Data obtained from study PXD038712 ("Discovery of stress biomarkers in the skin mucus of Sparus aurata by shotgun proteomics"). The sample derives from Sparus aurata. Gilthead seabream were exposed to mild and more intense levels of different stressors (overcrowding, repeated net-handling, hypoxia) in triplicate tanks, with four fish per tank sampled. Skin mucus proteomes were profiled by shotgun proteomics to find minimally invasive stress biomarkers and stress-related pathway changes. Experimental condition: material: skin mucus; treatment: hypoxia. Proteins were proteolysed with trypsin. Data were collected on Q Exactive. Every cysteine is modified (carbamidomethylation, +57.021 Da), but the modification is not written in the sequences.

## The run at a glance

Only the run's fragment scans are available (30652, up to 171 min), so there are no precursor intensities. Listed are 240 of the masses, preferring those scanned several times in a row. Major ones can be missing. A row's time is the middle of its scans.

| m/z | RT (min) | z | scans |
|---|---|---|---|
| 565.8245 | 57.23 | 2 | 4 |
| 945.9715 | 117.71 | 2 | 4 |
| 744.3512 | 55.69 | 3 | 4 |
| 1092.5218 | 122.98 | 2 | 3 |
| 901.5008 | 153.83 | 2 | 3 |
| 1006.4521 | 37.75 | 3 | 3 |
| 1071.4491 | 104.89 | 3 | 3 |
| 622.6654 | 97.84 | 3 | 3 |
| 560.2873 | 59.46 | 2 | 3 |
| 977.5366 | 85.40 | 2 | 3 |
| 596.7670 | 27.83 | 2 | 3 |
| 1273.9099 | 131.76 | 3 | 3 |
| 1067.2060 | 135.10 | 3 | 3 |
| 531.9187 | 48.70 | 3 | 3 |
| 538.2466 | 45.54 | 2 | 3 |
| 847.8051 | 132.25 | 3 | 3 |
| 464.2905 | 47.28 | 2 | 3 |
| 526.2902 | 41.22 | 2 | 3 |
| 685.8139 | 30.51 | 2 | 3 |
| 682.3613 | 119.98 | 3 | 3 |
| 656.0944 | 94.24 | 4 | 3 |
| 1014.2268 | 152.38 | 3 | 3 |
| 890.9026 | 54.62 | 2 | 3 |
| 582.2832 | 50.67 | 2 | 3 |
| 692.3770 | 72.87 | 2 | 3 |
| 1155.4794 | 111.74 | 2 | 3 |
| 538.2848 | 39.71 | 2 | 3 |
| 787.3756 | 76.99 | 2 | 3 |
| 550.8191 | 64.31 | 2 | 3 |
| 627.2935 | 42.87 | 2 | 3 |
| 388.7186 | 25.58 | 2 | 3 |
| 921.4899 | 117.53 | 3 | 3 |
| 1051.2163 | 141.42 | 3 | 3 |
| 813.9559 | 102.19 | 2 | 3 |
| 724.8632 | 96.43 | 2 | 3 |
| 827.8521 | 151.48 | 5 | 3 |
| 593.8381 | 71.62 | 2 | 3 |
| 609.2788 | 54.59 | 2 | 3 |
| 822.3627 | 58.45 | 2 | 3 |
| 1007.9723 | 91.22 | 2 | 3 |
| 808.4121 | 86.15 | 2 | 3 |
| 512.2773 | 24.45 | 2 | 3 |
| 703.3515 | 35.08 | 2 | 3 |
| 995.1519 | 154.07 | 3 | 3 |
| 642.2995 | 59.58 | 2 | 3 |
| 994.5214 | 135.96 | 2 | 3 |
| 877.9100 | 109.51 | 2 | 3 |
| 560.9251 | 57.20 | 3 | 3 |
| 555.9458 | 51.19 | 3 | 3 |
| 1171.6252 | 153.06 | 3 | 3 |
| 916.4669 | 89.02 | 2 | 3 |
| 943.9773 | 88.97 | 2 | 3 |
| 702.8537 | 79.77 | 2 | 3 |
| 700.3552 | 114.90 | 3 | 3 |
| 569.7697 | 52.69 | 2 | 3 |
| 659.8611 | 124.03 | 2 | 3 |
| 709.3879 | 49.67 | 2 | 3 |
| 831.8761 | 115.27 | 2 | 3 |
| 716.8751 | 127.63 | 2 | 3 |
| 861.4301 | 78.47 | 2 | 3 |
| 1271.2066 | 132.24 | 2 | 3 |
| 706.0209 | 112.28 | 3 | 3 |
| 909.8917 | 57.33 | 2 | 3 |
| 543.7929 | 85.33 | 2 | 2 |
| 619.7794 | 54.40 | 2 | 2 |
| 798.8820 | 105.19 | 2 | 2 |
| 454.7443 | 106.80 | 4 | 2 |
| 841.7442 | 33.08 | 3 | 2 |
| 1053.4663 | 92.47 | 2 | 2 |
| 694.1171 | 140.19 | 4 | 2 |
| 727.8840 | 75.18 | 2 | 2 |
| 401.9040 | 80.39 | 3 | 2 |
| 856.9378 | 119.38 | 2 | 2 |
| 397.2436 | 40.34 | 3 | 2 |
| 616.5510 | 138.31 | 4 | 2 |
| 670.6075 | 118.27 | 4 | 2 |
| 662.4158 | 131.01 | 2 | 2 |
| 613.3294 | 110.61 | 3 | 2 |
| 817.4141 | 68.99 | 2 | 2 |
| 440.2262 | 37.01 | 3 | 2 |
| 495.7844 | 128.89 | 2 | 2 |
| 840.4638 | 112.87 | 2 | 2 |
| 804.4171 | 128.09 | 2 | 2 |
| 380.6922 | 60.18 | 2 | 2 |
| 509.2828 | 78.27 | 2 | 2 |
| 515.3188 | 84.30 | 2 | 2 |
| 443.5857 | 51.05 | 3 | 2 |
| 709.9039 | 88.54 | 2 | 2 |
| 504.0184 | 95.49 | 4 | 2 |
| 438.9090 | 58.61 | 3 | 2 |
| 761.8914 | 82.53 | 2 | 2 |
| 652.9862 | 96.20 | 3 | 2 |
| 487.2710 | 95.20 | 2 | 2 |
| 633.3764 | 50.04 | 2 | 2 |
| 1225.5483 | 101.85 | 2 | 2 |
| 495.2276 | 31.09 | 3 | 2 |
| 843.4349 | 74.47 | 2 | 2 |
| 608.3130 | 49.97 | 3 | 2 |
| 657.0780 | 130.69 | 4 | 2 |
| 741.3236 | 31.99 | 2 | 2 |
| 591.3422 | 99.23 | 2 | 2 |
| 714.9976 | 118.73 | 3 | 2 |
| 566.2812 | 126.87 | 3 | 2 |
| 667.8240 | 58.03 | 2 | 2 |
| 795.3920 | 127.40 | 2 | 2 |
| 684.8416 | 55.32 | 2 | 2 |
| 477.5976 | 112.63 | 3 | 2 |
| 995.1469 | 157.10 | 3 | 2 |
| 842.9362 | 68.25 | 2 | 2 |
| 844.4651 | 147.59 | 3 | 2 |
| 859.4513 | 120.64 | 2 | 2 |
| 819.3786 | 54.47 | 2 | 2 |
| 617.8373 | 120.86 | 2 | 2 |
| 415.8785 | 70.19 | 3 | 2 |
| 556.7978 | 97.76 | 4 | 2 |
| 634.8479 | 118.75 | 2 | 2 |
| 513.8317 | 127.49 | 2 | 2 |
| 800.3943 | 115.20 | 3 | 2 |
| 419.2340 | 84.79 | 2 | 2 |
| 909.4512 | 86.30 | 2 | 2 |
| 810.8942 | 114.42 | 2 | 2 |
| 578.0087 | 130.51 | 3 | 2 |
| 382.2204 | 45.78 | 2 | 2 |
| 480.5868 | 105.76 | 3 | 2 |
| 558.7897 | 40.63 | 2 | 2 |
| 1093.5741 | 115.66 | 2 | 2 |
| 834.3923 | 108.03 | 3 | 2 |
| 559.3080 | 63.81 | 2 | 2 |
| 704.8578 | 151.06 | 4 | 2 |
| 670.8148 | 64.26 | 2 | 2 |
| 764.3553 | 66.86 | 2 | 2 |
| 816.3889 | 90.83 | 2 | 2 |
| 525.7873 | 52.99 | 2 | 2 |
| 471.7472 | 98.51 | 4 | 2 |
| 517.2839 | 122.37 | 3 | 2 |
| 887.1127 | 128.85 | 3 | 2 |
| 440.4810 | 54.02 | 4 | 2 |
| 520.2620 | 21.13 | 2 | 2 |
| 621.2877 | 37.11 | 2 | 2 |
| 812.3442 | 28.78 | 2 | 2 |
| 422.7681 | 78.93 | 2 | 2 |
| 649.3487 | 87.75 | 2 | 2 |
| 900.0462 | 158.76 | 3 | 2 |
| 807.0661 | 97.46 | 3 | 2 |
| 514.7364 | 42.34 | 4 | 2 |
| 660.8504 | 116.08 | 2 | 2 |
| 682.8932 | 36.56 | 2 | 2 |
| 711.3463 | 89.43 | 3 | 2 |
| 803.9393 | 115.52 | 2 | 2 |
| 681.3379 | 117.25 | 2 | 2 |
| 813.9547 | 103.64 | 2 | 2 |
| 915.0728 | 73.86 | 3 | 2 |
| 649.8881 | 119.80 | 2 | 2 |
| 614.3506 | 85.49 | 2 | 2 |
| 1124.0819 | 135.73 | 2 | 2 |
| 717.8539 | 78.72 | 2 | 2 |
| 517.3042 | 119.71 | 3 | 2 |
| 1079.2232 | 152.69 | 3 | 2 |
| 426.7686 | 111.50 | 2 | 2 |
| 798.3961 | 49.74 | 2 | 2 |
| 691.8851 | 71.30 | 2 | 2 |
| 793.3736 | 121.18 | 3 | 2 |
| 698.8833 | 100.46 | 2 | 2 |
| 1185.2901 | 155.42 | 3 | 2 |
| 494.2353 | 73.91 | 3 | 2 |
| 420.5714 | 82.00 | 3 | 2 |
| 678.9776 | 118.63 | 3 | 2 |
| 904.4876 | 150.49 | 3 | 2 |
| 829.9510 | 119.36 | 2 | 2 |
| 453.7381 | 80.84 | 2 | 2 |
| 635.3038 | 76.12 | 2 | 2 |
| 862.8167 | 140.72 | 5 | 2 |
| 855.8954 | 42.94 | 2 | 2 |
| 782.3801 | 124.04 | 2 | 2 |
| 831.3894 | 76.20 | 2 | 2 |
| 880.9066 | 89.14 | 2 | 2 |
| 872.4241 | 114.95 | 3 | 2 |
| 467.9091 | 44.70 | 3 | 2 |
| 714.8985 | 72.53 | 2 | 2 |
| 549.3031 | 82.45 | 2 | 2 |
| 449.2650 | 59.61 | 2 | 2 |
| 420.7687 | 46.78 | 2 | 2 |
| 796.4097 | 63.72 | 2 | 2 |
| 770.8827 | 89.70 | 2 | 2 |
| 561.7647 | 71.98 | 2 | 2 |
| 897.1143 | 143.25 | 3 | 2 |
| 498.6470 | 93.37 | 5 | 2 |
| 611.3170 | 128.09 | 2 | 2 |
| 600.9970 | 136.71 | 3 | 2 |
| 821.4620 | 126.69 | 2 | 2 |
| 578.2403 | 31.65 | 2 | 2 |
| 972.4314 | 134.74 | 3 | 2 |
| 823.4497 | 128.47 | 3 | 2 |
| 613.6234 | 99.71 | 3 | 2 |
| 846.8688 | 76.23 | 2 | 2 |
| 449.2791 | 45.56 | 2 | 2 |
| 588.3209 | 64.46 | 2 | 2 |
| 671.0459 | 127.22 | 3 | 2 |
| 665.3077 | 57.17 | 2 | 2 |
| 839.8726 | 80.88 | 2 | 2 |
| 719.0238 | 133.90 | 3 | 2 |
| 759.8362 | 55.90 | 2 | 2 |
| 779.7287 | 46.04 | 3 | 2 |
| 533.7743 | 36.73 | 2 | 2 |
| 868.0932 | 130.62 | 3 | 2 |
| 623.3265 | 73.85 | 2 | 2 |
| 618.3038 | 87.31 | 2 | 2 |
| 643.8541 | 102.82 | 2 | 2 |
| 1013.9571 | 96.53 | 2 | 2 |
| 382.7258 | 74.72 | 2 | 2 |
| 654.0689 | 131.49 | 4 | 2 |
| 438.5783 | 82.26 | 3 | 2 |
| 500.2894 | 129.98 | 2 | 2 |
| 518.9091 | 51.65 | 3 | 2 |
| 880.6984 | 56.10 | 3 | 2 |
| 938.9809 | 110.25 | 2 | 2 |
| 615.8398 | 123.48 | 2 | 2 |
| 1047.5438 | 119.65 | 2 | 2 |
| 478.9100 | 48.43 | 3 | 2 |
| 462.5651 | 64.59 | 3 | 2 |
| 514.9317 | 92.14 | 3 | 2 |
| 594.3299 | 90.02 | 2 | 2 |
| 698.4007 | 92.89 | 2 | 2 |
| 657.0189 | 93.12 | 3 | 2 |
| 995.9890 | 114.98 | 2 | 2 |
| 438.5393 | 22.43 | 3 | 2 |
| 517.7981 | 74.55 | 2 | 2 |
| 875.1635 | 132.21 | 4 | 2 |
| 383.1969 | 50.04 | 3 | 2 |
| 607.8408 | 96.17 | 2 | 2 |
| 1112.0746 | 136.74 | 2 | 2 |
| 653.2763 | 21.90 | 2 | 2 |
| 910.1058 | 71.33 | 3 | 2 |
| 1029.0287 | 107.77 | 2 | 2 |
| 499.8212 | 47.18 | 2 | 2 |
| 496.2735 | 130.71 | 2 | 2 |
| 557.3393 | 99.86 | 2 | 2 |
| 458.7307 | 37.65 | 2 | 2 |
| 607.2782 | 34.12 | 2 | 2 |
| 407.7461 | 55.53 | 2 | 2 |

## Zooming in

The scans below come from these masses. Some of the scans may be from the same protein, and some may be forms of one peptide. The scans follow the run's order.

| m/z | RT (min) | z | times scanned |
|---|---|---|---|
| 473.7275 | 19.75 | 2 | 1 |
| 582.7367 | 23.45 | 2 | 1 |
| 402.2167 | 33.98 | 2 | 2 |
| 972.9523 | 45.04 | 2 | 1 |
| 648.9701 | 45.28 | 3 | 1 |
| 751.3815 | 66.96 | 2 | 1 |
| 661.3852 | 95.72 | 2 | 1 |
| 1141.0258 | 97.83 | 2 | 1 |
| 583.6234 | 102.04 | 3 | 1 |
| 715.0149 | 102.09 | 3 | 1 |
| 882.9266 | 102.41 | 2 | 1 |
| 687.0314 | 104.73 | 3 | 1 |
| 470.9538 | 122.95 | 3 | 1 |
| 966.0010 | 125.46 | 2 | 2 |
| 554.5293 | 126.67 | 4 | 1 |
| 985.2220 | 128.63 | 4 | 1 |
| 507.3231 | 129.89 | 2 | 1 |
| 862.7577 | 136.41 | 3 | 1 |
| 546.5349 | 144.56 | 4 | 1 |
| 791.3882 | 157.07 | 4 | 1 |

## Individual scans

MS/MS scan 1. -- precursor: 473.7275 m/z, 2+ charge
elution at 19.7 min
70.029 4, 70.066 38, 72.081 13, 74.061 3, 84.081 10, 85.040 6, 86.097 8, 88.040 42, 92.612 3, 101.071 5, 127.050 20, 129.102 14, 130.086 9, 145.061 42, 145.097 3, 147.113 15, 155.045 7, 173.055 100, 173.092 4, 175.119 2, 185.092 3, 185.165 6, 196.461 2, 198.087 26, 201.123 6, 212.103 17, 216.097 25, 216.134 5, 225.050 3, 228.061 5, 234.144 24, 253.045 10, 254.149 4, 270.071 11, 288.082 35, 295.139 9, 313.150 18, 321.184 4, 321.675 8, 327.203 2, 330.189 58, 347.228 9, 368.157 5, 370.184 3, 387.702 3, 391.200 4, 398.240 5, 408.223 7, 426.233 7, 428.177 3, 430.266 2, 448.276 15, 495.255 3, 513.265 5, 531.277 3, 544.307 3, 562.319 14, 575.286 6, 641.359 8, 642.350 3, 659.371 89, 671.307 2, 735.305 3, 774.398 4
Peptide matches: {"DGDPNTLSK": "almost certain"}
Fragment annotation: 147.113 [y1]; 234.144 [y2]; 347.228 [y3]; 448.276 [y4]; 562.319 [y5]; 659.371 [y6]; 330.189 [y6 2+]; 774.398 [y7]; 387.702 [y7 2+]; 173.055 [b2]; 288.082 [b3]; 129.102 [y1-H2O]; 130.086 [y1-NH3]; 216.134 [y2-H2O]; 430.266 [y4-H2O]; 544.307 [y5-H2O]; 641.359 [y6-H2O]; 642.350 [y6-NH3]; 321.184 [y6-H2O 2+]; 321.675 [y6-NH3 2+]; 155.045 [b2-H2O]; 270.071 [b3-H2O]; 88.040 [a1]; 145.061 [a2]; 198.087 [int NT-H2O]; 201.123 [int LS]; 212.103 [int PN]; 216.097 [int NT]; 295.139 [int PNT-H2O]; 313.150 [int PNT]; 426.233 [int PNTL]; 428.177 [int DPNT]; 513.265 [int PNTLS]; 70.066 [immonium P]; 74.061 [immonium T]; 84.081 [immonium K-NH3]; 86.097 [immonium L/I]

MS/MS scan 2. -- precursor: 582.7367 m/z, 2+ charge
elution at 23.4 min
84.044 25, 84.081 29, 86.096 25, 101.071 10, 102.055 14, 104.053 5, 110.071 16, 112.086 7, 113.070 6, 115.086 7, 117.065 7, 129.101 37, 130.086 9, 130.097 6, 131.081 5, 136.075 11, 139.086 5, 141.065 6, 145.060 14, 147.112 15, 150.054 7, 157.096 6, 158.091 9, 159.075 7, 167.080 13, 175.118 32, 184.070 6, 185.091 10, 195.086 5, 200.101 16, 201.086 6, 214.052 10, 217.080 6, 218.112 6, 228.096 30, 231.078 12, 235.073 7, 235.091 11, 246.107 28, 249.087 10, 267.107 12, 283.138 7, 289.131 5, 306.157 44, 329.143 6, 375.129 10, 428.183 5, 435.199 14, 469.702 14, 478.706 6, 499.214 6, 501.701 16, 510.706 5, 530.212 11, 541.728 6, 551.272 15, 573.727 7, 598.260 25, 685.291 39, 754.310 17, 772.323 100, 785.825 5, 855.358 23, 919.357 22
Peptide matches: {"SGTM(ox)SSYEMR": "almost certain"}
Fragment annotation: 175.118 [y1]; 306.157 [y2]; 435.199 [y3]; 598.260 [y4]; 685.291 [y5]; 772.323 [y6]; 919.357 [y7]; 510.706 [y8 2+]; 145.060 [b2]; 246.107 [b3]; 158.091 [y1-NH3]; 289.131 [y2-NH3]; 754.310 [y6-H2O]; 855.358 [y7-CH4SO]; 478.706 [y8-CH4SO 2+]; 501.701 [y8-H2O 2+]; 530.212 [y9-H2O 2+]; 228.096 [b3-H2O]; 329.143 [b4-CH4SO]; 375.129 [b4-H2O]; 117.065 [a2]; 218.112 [a3]; 573.727 [prec-H2O 2+]; 131.081 [int GT-CO]; 141.065 [int GT-H2O]; 159.075 [int GT]; 231.078 [int TM(ox)-H2O]; 235.073 [int M(ox)S]; 249.087 [int TM(ox)]; 84.044 [immonium E-H2O]; 102.055 [immonium E]; 104.053 [immonium M]; 112.086 [immonium R-NH3]; 136.075 [immonium Y]

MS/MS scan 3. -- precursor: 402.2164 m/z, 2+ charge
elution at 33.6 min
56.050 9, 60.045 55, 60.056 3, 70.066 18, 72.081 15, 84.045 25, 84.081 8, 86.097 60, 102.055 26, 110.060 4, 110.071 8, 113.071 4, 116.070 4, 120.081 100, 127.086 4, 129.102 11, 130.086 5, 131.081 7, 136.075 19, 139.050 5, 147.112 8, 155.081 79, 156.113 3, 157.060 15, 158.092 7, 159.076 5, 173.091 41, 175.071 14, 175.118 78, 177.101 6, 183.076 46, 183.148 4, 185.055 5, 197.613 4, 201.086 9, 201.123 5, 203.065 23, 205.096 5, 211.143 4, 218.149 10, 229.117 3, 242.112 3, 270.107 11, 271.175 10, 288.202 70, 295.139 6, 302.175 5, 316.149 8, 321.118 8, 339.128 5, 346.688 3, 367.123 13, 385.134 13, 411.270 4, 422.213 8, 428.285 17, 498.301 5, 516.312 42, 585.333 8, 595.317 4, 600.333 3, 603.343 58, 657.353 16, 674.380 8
Peptide matches: {"EASDLLR": "almost certain"}
Fragment annotation: 175.118 [y1]; 288.202 [y2]; 516.312 [y4]; 603.343 [y5]; 302.175 [y5 2+]; 674.380 [y6]; 201.086 [b2]; 158.092 [y1-NH3]; 271.175 [y2-NH3]; 498.301 [y4-H2O]; 585.333 [y5-H2O]; 657.353 [y6-NH3]; 183.076 [b2-H2O]; 270.107 [b3-H2O]; 385.134 [b4-H2O]; 102.055 [a1]; 173.091 [a2]; 131.081 [int AS-CO]; 159.076 [int AS]; 175.071 [int SD-CO]; 185.055 [int SD-H2O]; 201.123 [int DL-CO]; 203.065 [int SD]; 229.117 [int DL]; 316.149 [int SDL]; 60.045 [immonium S]; 84.045 [immonium E-H2O]; 86.097 [immonium L/I]

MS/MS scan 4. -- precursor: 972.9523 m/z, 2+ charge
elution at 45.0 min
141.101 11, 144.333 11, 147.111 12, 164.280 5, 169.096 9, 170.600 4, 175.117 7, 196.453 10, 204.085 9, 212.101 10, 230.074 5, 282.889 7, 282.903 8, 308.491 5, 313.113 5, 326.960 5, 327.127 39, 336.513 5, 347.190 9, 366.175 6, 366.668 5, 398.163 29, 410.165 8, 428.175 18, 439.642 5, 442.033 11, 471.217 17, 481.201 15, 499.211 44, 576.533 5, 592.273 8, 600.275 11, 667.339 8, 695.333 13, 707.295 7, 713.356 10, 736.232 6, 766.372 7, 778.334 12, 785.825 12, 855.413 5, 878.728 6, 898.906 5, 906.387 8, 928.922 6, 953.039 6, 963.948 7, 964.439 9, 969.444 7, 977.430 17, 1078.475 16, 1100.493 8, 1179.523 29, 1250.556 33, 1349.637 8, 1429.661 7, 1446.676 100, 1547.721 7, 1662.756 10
Peptide matches: {"APNDTPVATTAQADNMAEK": "almost certain"}
Fragment annotation: 147.111 [y1]; 347.190 [y3]; 592.273 [y5]; 707.295 [y6]; 778.334 [y7]; 906.387 [y8]; 977.430 [y9]; 1078.475 [y10]; 1179.523 [y11]; 1250.556 [y12]; 1349.637 [y13]; 1446.676 [y14]; 1547.721 [y15]; 1662.756 [y16]; 169.096 [b2]; 398.163 [b4]; 499.211 [b5]; 695.333 [b7]; 766.372 [b8]; 1429.661 [y14-NH3]; 928.922 [y18-NH3 2+]; 481.201 [b5-H2O]; 141.101 [a2]; 471.217 [a5]; 667.339 [a7]; 963.948 [prec-H2O 2+]; 964.439 [prec-NH3 2+]; 212.101 [int PN]; 230.074 [int ND]; 327.127 [int PND]; 428.175 [int PNDT]

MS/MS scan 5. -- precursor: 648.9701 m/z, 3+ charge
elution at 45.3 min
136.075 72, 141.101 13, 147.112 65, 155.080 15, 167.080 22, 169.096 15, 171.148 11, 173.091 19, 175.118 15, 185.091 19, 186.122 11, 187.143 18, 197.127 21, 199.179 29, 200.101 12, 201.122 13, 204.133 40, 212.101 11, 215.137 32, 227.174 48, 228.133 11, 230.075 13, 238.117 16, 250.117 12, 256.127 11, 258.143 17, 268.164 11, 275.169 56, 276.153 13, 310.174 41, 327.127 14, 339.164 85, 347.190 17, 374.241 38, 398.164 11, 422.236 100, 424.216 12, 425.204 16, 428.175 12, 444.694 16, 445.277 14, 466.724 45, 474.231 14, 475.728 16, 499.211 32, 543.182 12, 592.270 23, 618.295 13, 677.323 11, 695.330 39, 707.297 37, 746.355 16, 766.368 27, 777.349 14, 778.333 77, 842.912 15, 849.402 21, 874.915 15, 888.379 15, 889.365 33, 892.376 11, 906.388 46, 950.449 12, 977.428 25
Same neutral mass as scan 4, at another charge and at about the same time. The peaks in common include scan 4's b8, y1, y3, y5, y6, y7, y8 and y9.
Peptide matches: {"APNDTPVATTAQADNMAEK": "almost certain"}
Fragment annotation: 147.112 [y1]; 276.153 [y2]; 347.190 [y3]; 592.270 [y5]; 707.297 [y6]; 778.333 [y7]; 906.388 [y8]; 977.428 [y9]; 169.096 [b2]; 398.164 [b4]; 499.211 [b5]; 695.330 [b7]; 766.368 [b8]; 258.143 [y2-H2O]; 888.379 [y8-H2O]; 889.365 [y8-NH3]; 444.694 [y8-H2O 2+]; 677.323 [b7-H2O]; 849.402 [b9-H2O]; 950.449 [b10-H2O]; 141.101 [a2]; 268.164 [int PVA]; 327.127 [int PND]; 428.175 [int PNDT]

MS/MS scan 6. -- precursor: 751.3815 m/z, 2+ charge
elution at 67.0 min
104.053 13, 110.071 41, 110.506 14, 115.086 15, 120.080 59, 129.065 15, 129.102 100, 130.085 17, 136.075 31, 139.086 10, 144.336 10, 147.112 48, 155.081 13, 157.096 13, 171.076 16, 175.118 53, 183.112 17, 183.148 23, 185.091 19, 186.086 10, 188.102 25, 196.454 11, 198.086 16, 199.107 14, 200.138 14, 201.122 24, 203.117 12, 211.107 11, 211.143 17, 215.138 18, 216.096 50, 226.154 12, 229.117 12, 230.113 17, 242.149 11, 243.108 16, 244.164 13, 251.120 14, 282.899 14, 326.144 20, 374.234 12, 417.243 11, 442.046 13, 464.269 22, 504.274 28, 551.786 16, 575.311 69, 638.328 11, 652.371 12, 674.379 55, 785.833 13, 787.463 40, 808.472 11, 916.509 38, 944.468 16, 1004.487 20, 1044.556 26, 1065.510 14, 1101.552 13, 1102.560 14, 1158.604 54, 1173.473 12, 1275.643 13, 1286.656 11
Peptide matches: {"NTQNQELVASLER": "almost certain"}
Fragment annotation: 175.118 [y1]; 417.243 [y3]; 504.274 [y4]; 575.311 [y5]; 674.379 [y6]; 787.463 [y7]; 916.509 [y8]; 1044.556 [y9]; 1158.604 [y10]; 1286.656 [y11]; 216.096 [b2]; 198.086 [b2-H2O]; 326.144 [b3-H2O]; 188.102 [a2]

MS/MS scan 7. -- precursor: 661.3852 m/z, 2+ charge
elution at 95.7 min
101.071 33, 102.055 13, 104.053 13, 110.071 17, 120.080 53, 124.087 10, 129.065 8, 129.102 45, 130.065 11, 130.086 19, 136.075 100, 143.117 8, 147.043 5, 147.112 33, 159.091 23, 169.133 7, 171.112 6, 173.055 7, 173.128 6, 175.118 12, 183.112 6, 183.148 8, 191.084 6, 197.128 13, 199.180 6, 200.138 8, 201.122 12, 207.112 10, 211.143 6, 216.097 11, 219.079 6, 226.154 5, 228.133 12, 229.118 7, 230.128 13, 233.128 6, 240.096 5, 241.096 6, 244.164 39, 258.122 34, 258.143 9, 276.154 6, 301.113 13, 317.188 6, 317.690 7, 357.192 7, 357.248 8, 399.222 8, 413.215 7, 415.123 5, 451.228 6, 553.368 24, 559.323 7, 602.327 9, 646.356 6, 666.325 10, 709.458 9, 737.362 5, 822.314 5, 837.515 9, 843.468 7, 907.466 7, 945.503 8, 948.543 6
Peptide matches: {"WAVQQGVPVLPK": "almost certain"}
Fragment annotation: 147.112 [y1]; 244.164 [y2]; 357.248 [y3]; 553.368 [y5]; 709.458 [y7]; 837.515 [y8]; 258.122 [b2]; 357.192 [b3]; 129.102 [y1-H2O]; 130.086 [y1-NH3]; 226.154 [y2-H2O]; 948.543 [y9-NH3]; 230.128 [a2]; 413.215 [int VQQG]; 101.071 [immonium Q]; 159.091 [immonium W]

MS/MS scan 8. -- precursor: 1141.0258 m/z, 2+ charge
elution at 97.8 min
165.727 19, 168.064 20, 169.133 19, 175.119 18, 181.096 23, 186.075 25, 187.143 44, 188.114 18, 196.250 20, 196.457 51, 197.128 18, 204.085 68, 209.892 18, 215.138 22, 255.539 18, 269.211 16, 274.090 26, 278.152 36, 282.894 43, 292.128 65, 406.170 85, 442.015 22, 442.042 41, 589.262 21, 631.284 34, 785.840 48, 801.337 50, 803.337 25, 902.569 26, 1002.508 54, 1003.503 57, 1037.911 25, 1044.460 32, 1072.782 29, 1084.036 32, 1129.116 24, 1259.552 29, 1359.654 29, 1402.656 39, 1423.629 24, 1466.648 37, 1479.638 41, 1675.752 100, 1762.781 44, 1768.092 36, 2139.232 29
Peptide matches: {"YQNLSPVGSGAYGSVSSAYDMK": "highly likely"}
Fragment annotation: 278.152 [y2]; 801.337 [y7]; 1044.460 [y10]; 1479.638 [y15]; 1675.752 [y17]; 1762.781 [y18]; 292.128 [b2]; 406.170 [b3]; 589.262 [b5-NH3]

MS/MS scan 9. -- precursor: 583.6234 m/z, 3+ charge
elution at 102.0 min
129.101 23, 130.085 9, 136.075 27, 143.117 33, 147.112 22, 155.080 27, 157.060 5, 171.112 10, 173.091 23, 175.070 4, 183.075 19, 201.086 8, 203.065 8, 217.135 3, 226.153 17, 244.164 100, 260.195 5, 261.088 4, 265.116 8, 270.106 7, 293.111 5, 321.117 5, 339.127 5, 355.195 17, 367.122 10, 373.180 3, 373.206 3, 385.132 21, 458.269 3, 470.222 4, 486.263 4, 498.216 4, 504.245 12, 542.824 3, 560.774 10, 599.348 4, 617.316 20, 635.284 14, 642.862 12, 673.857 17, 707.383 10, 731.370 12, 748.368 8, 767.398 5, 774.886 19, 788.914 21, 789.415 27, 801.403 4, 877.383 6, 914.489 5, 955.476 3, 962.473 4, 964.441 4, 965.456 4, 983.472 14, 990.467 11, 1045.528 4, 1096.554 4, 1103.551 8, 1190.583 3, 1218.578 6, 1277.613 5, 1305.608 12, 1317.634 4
Peptide matches: {"EASDLLRSELMMEPK": "almost certain"}
Fragment annotation: 147.112 [y1]; 244.164 [y2]; 373.206 [y3]; 504.245 [y4]; 635.284 [y5]; 748.368 [y6]; 964.441 [y8]; 560.774 [y9 2+]; 617.316 [y10 2+]; 673.857 [y11 2+]; 731.370 [y12 2+]; 774.886 [y13 2+]; 201.086 [b2]; 129.101 [y1-H2O]; 130.085 [y1-NH3]; 226.153 [y2-H2O]; 355.195 [y3-H2O]; 801.403 [y14-H2O 2+]; 183.075 [b2-H2O]; 270.106 [b3-H2O]; 385.132 [b4-H2O]; 498.216 [b5-H2O]; 767.398 [b7-H2O]; 983.472 [b9-H2O]; 1096.554 [b10-H2O]; 173.091 [a2]; 175.070 [int SD-CO]; 203.065 [int SD]; 261.088 [int ME]; 373.180 [int RSE]; 486.263 [int LRSE]

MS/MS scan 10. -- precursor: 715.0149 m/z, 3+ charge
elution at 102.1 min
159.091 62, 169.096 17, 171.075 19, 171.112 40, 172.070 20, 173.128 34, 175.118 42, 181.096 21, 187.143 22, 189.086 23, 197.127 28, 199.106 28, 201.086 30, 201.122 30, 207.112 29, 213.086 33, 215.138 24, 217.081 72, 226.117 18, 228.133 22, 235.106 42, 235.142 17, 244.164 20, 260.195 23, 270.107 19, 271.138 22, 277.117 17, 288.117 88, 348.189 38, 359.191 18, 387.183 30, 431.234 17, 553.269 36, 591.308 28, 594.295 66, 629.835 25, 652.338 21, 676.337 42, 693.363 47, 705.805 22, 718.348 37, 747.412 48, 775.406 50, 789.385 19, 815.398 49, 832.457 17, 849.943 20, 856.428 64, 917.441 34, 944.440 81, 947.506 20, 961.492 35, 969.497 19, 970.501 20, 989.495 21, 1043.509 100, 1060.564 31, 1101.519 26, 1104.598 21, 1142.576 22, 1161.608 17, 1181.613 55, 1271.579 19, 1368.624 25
Peptide matches: {"YREVQVPDGGWYVYQQR": "almost certain"}
Fragment annotation: 175.118 [y1]; 431.234 [y3]; 594.295 [y4]; 693.363 [y5]; 856.428 [y6]; 1271.579 [y10]; 1368.624 [y11]; 676.337 [b5]; 775.406 [b6]; 1101.519 [b10]; 747.412 [a6]; 270.107 [int PDG]; 159.091 [immonium W]
Probable co-eluting peptide: VSRYPDAQQLFVGNVPHDVDKTELK [z=4] - 260.195 [y2]; 718.348 [b6]; 789.385 [b7]; 917.441 [b8]; 1181.613 [y10]

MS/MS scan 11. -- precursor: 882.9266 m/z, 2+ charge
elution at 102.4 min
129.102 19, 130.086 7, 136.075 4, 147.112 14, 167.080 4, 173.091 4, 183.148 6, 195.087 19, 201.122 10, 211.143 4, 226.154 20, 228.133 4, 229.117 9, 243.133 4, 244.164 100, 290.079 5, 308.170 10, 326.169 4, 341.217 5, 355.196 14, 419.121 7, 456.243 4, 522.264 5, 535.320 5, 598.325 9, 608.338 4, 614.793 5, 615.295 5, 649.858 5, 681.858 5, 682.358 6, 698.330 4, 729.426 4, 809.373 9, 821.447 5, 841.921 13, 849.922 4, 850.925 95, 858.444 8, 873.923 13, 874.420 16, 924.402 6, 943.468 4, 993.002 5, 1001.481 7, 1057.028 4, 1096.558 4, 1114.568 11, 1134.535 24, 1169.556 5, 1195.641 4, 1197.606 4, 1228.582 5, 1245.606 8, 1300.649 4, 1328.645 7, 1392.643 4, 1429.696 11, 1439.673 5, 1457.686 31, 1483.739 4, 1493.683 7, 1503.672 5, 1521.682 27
Relative to scan 9, the neutral mass is about 15.99 Da heavier. Shared peaks include scan 9's y1 and y2. Moved by the same mass, divided by the ion's charge: that scan's y11 2+ to 681.858.
Peptide matches: {"EASDLLRSELMM(ox)EPK": "highly likely"}
Fragment annotation: 147.112 [y1]; 244.164 [y2]; 681.858 [y11 2+]; 1001.481 [b9]; 1114.568 [b10]; 1245.606 [b11]; 1392.643 [b12]; 1521.682 [b13]; 129.102 [y1-H2O]; 130.086 [y1-NH3]; 226.154 [y2-H2O]; 355.196 [y3-H2O]; 456.243 [y4-CH4SO]; 649.858 [y11-CH4SO 2+]; 1096.558 [b10-H2O]; 1228.582 [b11-NH3]; 614.793 [b11-NH3 2+]; 1328.645 [b12-CH4SO]; 1457.686 [b13-CH4SO]; 1503.672 [b13-H2O]; 173.091 [a2]; 1493.683 [a13]; 850.925 [prec-CH4SO 2+]; 873.923 [prec-H2O 2+]; 615.295 [b11-NH3 2+ isotope]; 682.358 [y11 2+ isotope]; 874.420 [prec-H2O 2+ isotope]

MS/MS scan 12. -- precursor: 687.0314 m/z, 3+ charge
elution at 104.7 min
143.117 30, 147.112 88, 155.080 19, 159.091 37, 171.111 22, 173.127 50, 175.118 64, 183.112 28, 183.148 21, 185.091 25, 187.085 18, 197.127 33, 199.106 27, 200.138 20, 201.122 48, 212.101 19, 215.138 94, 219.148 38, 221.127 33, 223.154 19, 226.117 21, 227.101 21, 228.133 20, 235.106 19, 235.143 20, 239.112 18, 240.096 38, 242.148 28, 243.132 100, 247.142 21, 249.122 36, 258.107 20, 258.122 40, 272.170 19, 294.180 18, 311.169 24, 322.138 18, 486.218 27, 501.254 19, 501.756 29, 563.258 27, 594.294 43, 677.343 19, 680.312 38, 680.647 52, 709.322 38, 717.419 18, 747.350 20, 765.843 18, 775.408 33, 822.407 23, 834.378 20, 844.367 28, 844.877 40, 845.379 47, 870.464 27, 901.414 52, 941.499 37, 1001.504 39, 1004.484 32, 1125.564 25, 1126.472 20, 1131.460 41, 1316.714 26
Peptide matches: {"LELCNLTADALQNSQLKK": "about even"}
Fragment annotation: 147.112 [y1]; 717.419 [y6]; 1316.714 [y12]; 243.132 [b2]; 215.138 [a2]

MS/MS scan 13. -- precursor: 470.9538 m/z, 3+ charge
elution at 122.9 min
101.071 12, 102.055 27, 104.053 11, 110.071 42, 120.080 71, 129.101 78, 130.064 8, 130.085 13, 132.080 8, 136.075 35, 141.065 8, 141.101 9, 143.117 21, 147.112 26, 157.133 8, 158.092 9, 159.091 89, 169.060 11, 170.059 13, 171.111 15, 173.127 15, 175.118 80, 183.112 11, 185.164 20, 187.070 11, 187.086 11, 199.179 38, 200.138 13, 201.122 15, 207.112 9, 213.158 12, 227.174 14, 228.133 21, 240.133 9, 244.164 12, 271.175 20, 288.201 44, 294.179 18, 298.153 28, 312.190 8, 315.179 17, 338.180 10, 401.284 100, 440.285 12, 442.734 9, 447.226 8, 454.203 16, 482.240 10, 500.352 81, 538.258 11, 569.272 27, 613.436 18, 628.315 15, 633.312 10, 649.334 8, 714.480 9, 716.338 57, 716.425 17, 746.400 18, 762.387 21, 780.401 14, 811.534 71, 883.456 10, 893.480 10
Peptide matches: {"EGVWKPTLVILR": "almost certain"}
Fragment annotation: 175.118 [y1]; 288.201 [y2]; 401.284 [y3]; 500.352 [y4]; 613.436 [y5]; 714.480 [y6]; 811.534 [y7]; 187.070 [b2]; 158.092 [y1-NH3]; 271.175 [y2-NH3]; 169.060 [b2-H2O]; 454.203 [b4-H2O]; 780.401 [b7-H2O]; 893.480 [b8-H2O]; 102.055 [a1]; 185.164 [int LV-CO]; 199.179 [int IL-CO]; 213.158 [int LV]; 227.174 [int IL]; 294.179 [int PTL-H2O]; 312.190 [int PTL]; 315.179 [int WK]; 440.285 [int KPTL]; 159.091 [immonium W]

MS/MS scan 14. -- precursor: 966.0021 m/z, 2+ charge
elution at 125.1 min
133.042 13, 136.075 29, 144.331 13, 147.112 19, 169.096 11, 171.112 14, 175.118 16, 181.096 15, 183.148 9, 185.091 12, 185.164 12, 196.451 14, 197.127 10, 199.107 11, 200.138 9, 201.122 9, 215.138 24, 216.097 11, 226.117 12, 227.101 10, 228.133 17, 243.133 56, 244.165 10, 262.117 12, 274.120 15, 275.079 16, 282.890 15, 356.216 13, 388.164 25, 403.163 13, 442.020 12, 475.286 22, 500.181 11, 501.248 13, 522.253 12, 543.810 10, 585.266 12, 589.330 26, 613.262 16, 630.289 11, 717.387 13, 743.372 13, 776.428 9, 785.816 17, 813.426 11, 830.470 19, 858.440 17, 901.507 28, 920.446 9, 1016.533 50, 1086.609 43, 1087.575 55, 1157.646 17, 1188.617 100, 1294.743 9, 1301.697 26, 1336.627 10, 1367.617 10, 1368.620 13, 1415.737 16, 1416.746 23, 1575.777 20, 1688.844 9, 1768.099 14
Peptide matches: {"LELCNLTADALQNSQLK": "almost certain"}
Fragment annotation: 147.112 [y1]; 475.286 [y4]; 589.330 [y5]; 717.387 [y6]; 830.470 [y7]; 901.507 [y8]; 1016.533 [y9]; 1087.575 [y10]; 1188.617 [y11]; 1301.697 [y12]; 1415.737 [y13]; 1575.777 [y14]; 1688.844 [y15]; 243.133 [b2]; 356.216 [b3]; 630.289 [b5]; 743.372 [b6]; 613.262 [b5-NH3]; 215.138 [a2]; 200.138 [int NL-CO]; 216.097 [int SQ]; 228.133 [int NL]; 274.120 [int LC]; 275.079 [int CN]; 388.164 [int LCN]; 403.163 [int ELC]; 501.248 [int LCNL]; 133.042 [immonium C(cam)]; 1416.746 [y13 isotope]

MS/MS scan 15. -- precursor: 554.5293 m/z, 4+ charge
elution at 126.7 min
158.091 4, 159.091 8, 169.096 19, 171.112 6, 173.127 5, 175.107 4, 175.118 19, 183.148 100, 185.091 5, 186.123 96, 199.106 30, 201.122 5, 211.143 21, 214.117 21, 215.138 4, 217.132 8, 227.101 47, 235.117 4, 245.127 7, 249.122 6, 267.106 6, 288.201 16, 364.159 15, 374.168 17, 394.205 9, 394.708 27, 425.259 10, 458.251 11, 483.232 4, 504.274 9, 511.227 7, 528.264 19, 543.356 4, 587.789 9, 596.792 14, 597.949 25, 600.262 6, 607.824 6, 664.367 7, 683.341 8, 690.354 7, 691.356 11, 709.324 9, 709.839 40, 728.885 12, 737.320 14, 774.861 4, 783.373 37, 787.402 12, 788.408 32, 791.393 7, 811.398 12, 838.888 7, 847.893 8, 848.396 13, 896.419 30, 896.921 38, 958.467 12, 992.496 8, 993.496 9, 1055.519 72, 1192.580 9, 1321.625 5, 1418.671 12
Peptide matches: {"NVPIPEFPEHPFQEEHLR": "almost certain"}
Fragment annotation: 175.118 [y1]; 288.201 [y2]; 425.259 [y3]; 683.341 [y5]; 811.398 [y6]; 958.467 [y7]; 1055.519 [y8]; 528.264 [y8 2+]; 1192.580 [y9]; 596.792 [y9 2+]; 1321.625 [y10]; 1418.671 [y11]; 709.839 [y11 2+]; 783.373 [y12 2+]; 847.893 [y13 2+]; 896.419 [y14 2+]; 597.949 [y14 3+]; 214.117 [b2]; 158.091 [y1-NH3]; 587.789 [y9-H2O 2+]; 774.861 [y12-NH3 2+]; 838.888 [y13-H2O 2+]; 504.274 [b5-NH3]; 186.123 [a2]; 183.148 [int PI-CO]; 199.106 [int PE-CO]; 211.143 [int PI]; 217.132 [int FP-CO]; 227.101 [int PE]; 235.117 [int HP]; 245.127 [int FP]; 267.106 [int EH]; 364.159 [int PEH]; 374.168 [int PEF]; 511.227 [int FPEH]; 600.262 [int PEFPE]; 737.320 [int PEFPEH]; 848.396 [y13 2+ isotope]; 896.921 [y14 2+ isotope]

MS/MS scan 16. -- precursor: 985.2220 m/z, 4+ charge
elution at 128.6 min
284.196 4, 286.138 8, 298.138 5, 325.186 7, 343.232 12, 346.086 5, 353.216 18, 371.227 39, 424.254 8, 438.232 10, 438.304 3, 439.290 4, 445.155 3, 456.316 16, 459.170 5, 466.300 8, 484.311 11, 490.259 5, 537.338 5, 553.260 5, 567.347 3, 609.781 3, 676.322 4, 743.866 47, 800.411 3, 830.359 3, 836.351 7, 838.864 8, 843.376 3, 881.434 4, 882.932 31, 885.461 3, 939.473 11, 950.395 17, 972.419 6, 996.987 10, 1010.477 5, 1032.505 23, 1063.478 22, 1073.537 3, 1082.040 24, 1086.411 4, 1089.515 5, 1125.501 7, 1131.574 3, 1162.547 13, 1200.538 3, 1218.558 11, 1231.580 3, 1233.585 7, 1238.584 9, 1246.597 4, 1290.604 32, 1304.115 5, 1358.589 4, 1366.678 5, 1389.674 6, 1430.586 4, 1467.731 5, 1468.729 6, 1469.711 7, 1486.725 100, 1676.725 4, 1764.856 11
Peptide matches: {"VFSEKPANSEELDDDVVADLPAETKLDESQIDSGFK": "almost certain"}
Fragment annotation: 438.232 [y4]; 553.260 [y5]; 881.434 [y8]; 1010.477 [y9]; 1125.501 [y10]; 1238.584 [y11]; 1366.678 [y12]; 1467.731 [y13]; 1764.856 [y16]; 882.932 [y16 2+]; 939.473 [y17 2+]; 996.987 [y18 2+]; 1032.505 [y19 2+]; 1082.040 [y20 2+]; 1131.574 [y21 2+]; 1246.597 [y23 2+]; 1304.115 [y24 2+]; 1089.515 [b10]; 1218.558 [b11]; 609.781 [b11 2+]; 1676.725 [b15]; 838.864 [b15 2+]; 1200.538 [b11-H2O]; 830.359 [b15-NH3 2+]; 1162.547 [b22-H2O 2+]; 286.138 [int VAD]; 298.138 [int PAE]; 343.232 [int TKL]; 346.086 [int DDD]; 445.155 [int DDDV]; 459.170 [int LDDD]; 1468.729 [y13 isotope]
Probable co-eluting peptide: ISLGLPVGAVINCADNTGAK [z=2] - 371.227 [b4]; 484.311 [b5]; 490.259 [y5]; 676.322 [y7]; 836.351 [y8]; 950.395 [y9]; 1063.478 [y10]; 1233.585 [y12]; 1290.604 [y13]; 1389.674 [y14]; 1486.725 [y15]

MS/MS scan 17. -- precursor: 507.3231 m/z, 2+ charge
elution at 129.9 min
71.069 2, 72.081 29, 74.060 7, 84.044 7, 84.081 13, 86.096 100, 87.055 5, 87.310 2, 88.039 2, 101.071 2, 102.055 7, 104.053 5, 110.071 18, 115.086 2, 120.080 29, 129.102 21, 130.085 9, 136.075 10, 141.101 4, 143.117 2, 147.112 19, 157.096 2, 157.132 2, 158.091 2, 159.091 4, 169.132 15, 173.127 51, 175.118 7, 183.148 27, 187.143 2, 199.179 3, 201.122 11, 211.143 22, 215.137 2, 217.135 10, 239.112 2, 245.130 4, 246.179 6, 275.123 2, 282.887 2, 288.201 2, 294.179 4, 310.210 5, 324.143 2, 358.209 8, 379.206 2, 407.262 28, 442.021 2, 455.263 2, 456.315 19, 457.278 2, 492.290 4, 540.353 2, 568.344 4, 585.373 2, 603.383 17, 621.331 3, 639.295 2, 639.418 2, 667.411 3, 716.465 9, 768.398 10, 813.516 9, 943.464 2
Peptide matches: {"SLPLFPLVK": "almost certain"}
Fragment annotation: 147.112 [y1]; 246.179 [y2]; 456.315 [y4]; 603.383 [y5]; 716.465 [y6]; 813.516 [y7]; 407.262 [y7 2+]; 201.122 [b2]; 129.102 [y1-H2O]; 130.085 [y1-NH3]; 173.127 [a2]; 183.148 [int LP-CO]; 211.143 [int LP]; 310.210 [int PLV]; 358.209 [int PLF]; 455.263 [int PLFP]; 457.278 [int FPLV]; 568.344 [int PLFPL]; 667.411 [int PLFPLV]; 72.081 [immonium V]; 84.081 [immonium K-NH3]; 86.096 [immonium L/I]; 120.080 [immonium F]

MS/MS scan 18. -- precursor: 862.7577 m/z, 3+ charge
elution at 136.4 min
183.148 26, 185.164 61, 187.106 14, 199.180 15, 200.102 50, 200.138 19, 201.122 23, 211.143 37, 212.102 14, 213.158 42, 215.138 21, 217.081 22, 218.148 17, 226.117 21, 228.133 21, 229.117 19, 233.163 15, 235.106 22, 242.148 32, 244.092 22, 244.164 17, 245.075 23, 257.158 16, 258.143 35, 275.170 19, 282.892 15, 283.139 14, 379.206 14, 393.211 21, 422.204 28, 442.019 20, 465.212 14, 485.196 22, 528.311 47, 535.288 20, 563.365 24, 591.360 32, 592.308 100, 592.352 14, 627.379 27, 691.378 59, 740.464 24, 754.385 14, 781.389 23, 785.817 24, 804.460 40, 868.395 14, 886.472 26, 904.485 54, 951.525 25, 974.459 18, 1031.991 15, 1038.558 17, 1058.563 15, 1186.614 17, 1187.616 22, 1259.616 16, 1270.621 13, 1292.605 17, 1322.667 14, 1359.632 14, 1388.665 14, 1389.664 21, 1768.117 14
Peptide matches: {"LVLQHPDTPGQSDCSFLVGLM(ox)QK": "almost certain"}
Fragment annotation: 275.170 [y2]; 422.204 [y3]; 535.288 [y4]; 592.308 [y5]; 691.378 [y6]; 804.460 [y7]; 951.525 [y8]; 1038.558 [y9]; 213.158 [b2]; 591.360 [b5]; 904.485 [b8]; 1058.563 [b10]; 1186.614 [b11]; 1388.665 [b13]; 257.158 [y2-H2O]; 258.143 [y2-NH3]; 528.311 [y5-CH4SO]; 627.379 [y6-CH4SO]; 740.464 [y7-CH4SO]; 886.472 [b8-H2O]; 185.164 [a2]; 563.365 [a5]; 283.139 [int PGQ]; 379.206 [int LQH]; 485.196 [int PGQSD]; 1187.616 [b11 isotope]; 1389.664 [b13 isotope]

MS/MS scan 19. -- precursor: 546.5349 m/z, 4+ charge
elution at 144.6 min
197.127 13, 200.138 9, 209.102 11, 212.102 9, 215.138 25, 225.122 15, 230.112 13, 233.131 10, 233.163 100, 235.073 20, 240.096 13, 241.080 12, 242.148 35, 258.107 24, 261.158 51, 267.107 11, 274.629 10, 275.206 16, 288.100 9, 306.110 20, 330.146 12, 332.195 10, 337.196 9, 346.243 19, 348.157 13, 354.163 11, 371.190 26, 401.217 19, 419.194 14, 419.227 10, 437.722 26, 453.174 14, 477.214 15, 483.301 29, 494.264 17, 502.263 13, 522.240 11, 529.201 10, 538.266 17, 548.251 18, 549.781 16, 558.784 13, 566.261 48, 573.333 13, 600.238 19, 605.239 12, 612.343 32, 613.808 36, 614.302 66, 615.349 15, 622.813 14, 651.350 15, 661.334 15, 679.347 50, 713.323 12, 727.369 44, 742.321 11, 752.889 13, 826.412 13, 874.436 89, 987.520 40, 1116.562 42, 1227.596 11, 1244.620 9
Peptide matches: {"LFASM(ox)IFLQEIFDEHAKK": "almost certain"}
Fragment annotation: 275.206 [y2]; 346.243 [y3]; 483.301 [y4]; 612.343 [y5]; 727.369 [y6]; 874.436 [y7]; 437.722 [y7 2+]; 987.520 [y8]; 494.264 [y8 2+]; 1116.562 [y9]; 558.784 [y9 2+]; 1244.620 [y10]; 622.813 [y10 2+]; 752.889 [y12 2+]; 502.263 [y12 3+]; 261.158 [b2]; 332.195 [b3]; 419.227 [b4]; 566.261 [b5]; 679.347 [b6]; 826.412 [b7]; 549.781 [y9-H2O 2+]; 1227.596 [y10-NH3]; 613.808 [y10-H2O 2+]; 614.302 [y10-NH3 2+]; 401.217 [b4-H2O]; 548.251 [b5-H2O]; 615.349 [b6-CH4SO]; 661.334 [b6-H2O]; 233.163 [a2]; 538.266 [a5]; 651.350 [a6]; 200.138 [int AK]; 209.102 [int HA]; 230.112 [int QE-CO]; 235.073 [int SM(ox)]; 240.096 [int QE-H2O]; 242.148 [int LQ]; 258.107 [int QE]; 267.107 [int EH]; 288.100 [int ASM(ox)-H2O]; 306.110 [int ASM(ox)]; 330.146 [int SM(ox)I-H2O]; 337.196 [int HAK]; 348.157 [int SM(ox)I]; 371.190 [int LQE]; 419.194 [int ASM(ox)I]; 453.174 [int FASM(ox)]; 529.201 [int FDEH]

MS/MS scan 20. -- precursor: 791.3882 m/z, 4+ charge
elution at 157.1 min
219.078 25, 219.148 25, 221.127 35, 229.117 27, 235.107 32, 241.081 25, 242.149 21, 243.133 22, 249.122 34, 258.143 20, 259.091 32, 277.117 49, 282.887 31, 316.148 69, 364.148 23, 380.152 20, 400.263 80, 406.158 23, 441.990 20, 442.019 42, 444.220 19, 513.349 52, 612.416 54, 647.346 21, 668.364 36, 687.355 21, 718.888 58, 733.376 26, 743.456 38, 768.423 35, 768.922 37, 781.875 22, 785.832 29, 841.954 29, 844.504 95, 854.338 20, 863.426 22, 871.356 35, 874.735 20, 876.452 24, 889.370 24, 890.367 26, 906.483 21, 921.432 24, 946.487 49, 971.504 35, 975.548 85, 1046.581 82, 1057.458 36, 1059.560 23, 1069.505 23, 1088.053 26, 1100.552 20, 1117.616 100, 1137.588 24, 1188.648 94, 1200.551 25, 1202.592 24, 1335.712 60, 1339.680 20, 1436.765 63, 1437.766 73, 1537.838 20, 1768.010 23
Peptide matches: {"SLDMDGNGVVSFEEFVTFAAAMTMVLPRK": "almost certain"}
Fragment annotation: 400.263 [y3]; 513.349 [y4]; 612.416 [y5]; 743.456 [y6]; 844.504 [y7]; 975.548 [y8]; 1046.581 [y9]; 1117.616 [y10]; 1188.648 [y11]; 1335.712 [y12]; 668.364 [y12 2+]; 1436.765 [y13]; 718.888 [y13 2+]; 768.423 [y14 2+]; 841.954 [y15 2+]; 906.483 [y16 2+]; 1088.053 [y19 2+]; 1137.588 [y20 2+]; 316.148 [b3]; 889.370 [b9]; 871.356 [b9-H2O]; 1057.458 [b11-H2O]; 221.127 [int TF-CO]; 229.117 [int LD]; 235.107 [int SF]; 241.081 [int EE-H2O]; 249.122 [int TF]; 259.091 [int EE]; 277.117 [int FE]; 364.148 [int SFE]; 406.158 [int FEE]; 768.922 [y14 2+ isotope]; 890.367 [b9 isotope]; 1437.766 [y13 isotope]

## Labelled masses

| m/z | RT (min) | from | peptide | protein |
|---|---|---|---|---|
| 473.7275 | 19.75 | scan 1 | DGDPNTLSK | EF-hand domain-containing protein (A0A671W847) |
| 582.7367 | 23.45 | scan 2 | SGTM(ox)SSYEMR | CAPN1 |
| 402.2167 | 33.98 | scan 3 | EASDLLR | EF-hand domain-containing protein (A0A671W847) |
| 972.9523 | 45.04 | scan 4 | APNDTPVATTAQADNMAEK | Beta/gamma crystallin 'Greek key' domain-containing protein (A0A671WJC7) |
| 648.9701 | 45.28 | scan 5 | APNDTPVATTAQADNMAEK | Beta/gamma crystallin 'Greek key' domain-containing protein (A0A671WJC7) |
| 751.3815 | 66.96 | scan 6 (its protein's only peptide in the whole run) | NTQNQELVASLER | atxn10 (rests on one peptide) |
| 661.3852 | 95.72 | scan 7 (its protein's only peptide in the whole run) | WAVQQGVPVLPK | Zgc:101765 (A0A671TMT1) (rests on one peptide) |
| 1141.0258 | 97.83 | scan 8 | YQNLSPVGSGAYGSVSSAYDMK | a variant or close relative of mapk14b |
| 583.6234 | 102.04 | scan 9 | EASDLLRSELMMEPK | EF-hand domain-containing protein (A0A671W847) |
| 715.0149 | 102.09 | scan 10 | YREVQVPDGGWYVYQQR | IDE |
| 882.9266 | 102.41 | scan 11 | EASDLLRSELMM(ox)EPK | EF-hand domain-containing protein (A0A671W847) |
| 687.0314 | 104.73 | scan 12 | LELCNLTADALQNSQLKK (uncertain) | CAPN1, if the peptide is right |
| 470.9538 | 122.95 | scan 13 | EGVWKPTLVILR | ARPC1B |
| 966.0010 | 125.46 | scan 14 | LELCNLTADALQNSQLK | CAPN1 |
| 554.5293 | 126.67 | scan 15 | NVPIPEFPEHPFQEEHLR | IDE |
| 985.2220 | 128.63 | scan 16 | VFSEKPANSEELDDDVVADLPAETKLDESQIDSGFK | CAPN1 |
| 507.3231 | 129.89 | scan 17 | SLPLFPLVK | IDE |
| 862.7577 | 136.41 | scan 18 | LVLQHPDTPGQSDCSFLVGLM(ox)QK | CAPN1 |
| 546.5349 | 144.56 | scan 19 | LFASM(ox)IFLQEIFDEHAKK | EF-hand domain-containing protein (A0A671W847) |
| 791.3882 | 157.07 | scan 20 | SLDMDGNGVVSFEEFVTFAAAMTMVLPRK | EF-hand domain-containing protein (A0A671W847) |

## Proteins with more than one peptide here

- Scans 1, 3, 9, 11, 19 and 20: 5 peptides of EF-hand domain-containing protein (A0A671W847). These scans cover residues 4-30, 32-46 and 56-84 of its 88 residues.
- Scans 2, 14, 16 and 18: 4 peptides of Calpain-1 catalytic subunit (CAPN1, A0A671V5F1). These scans cover residues 344-360, 395-417, 504-539 and 623-632 of its 705 residues. Scan 12 may belong here too.
- Scans 10, 15 and 17: 3 peptides of Insulin-degrading enzyme (IDE, A0A671UB15). These scans cover residues 279-296, 764-780 and 999-1007 of its 1017 residues.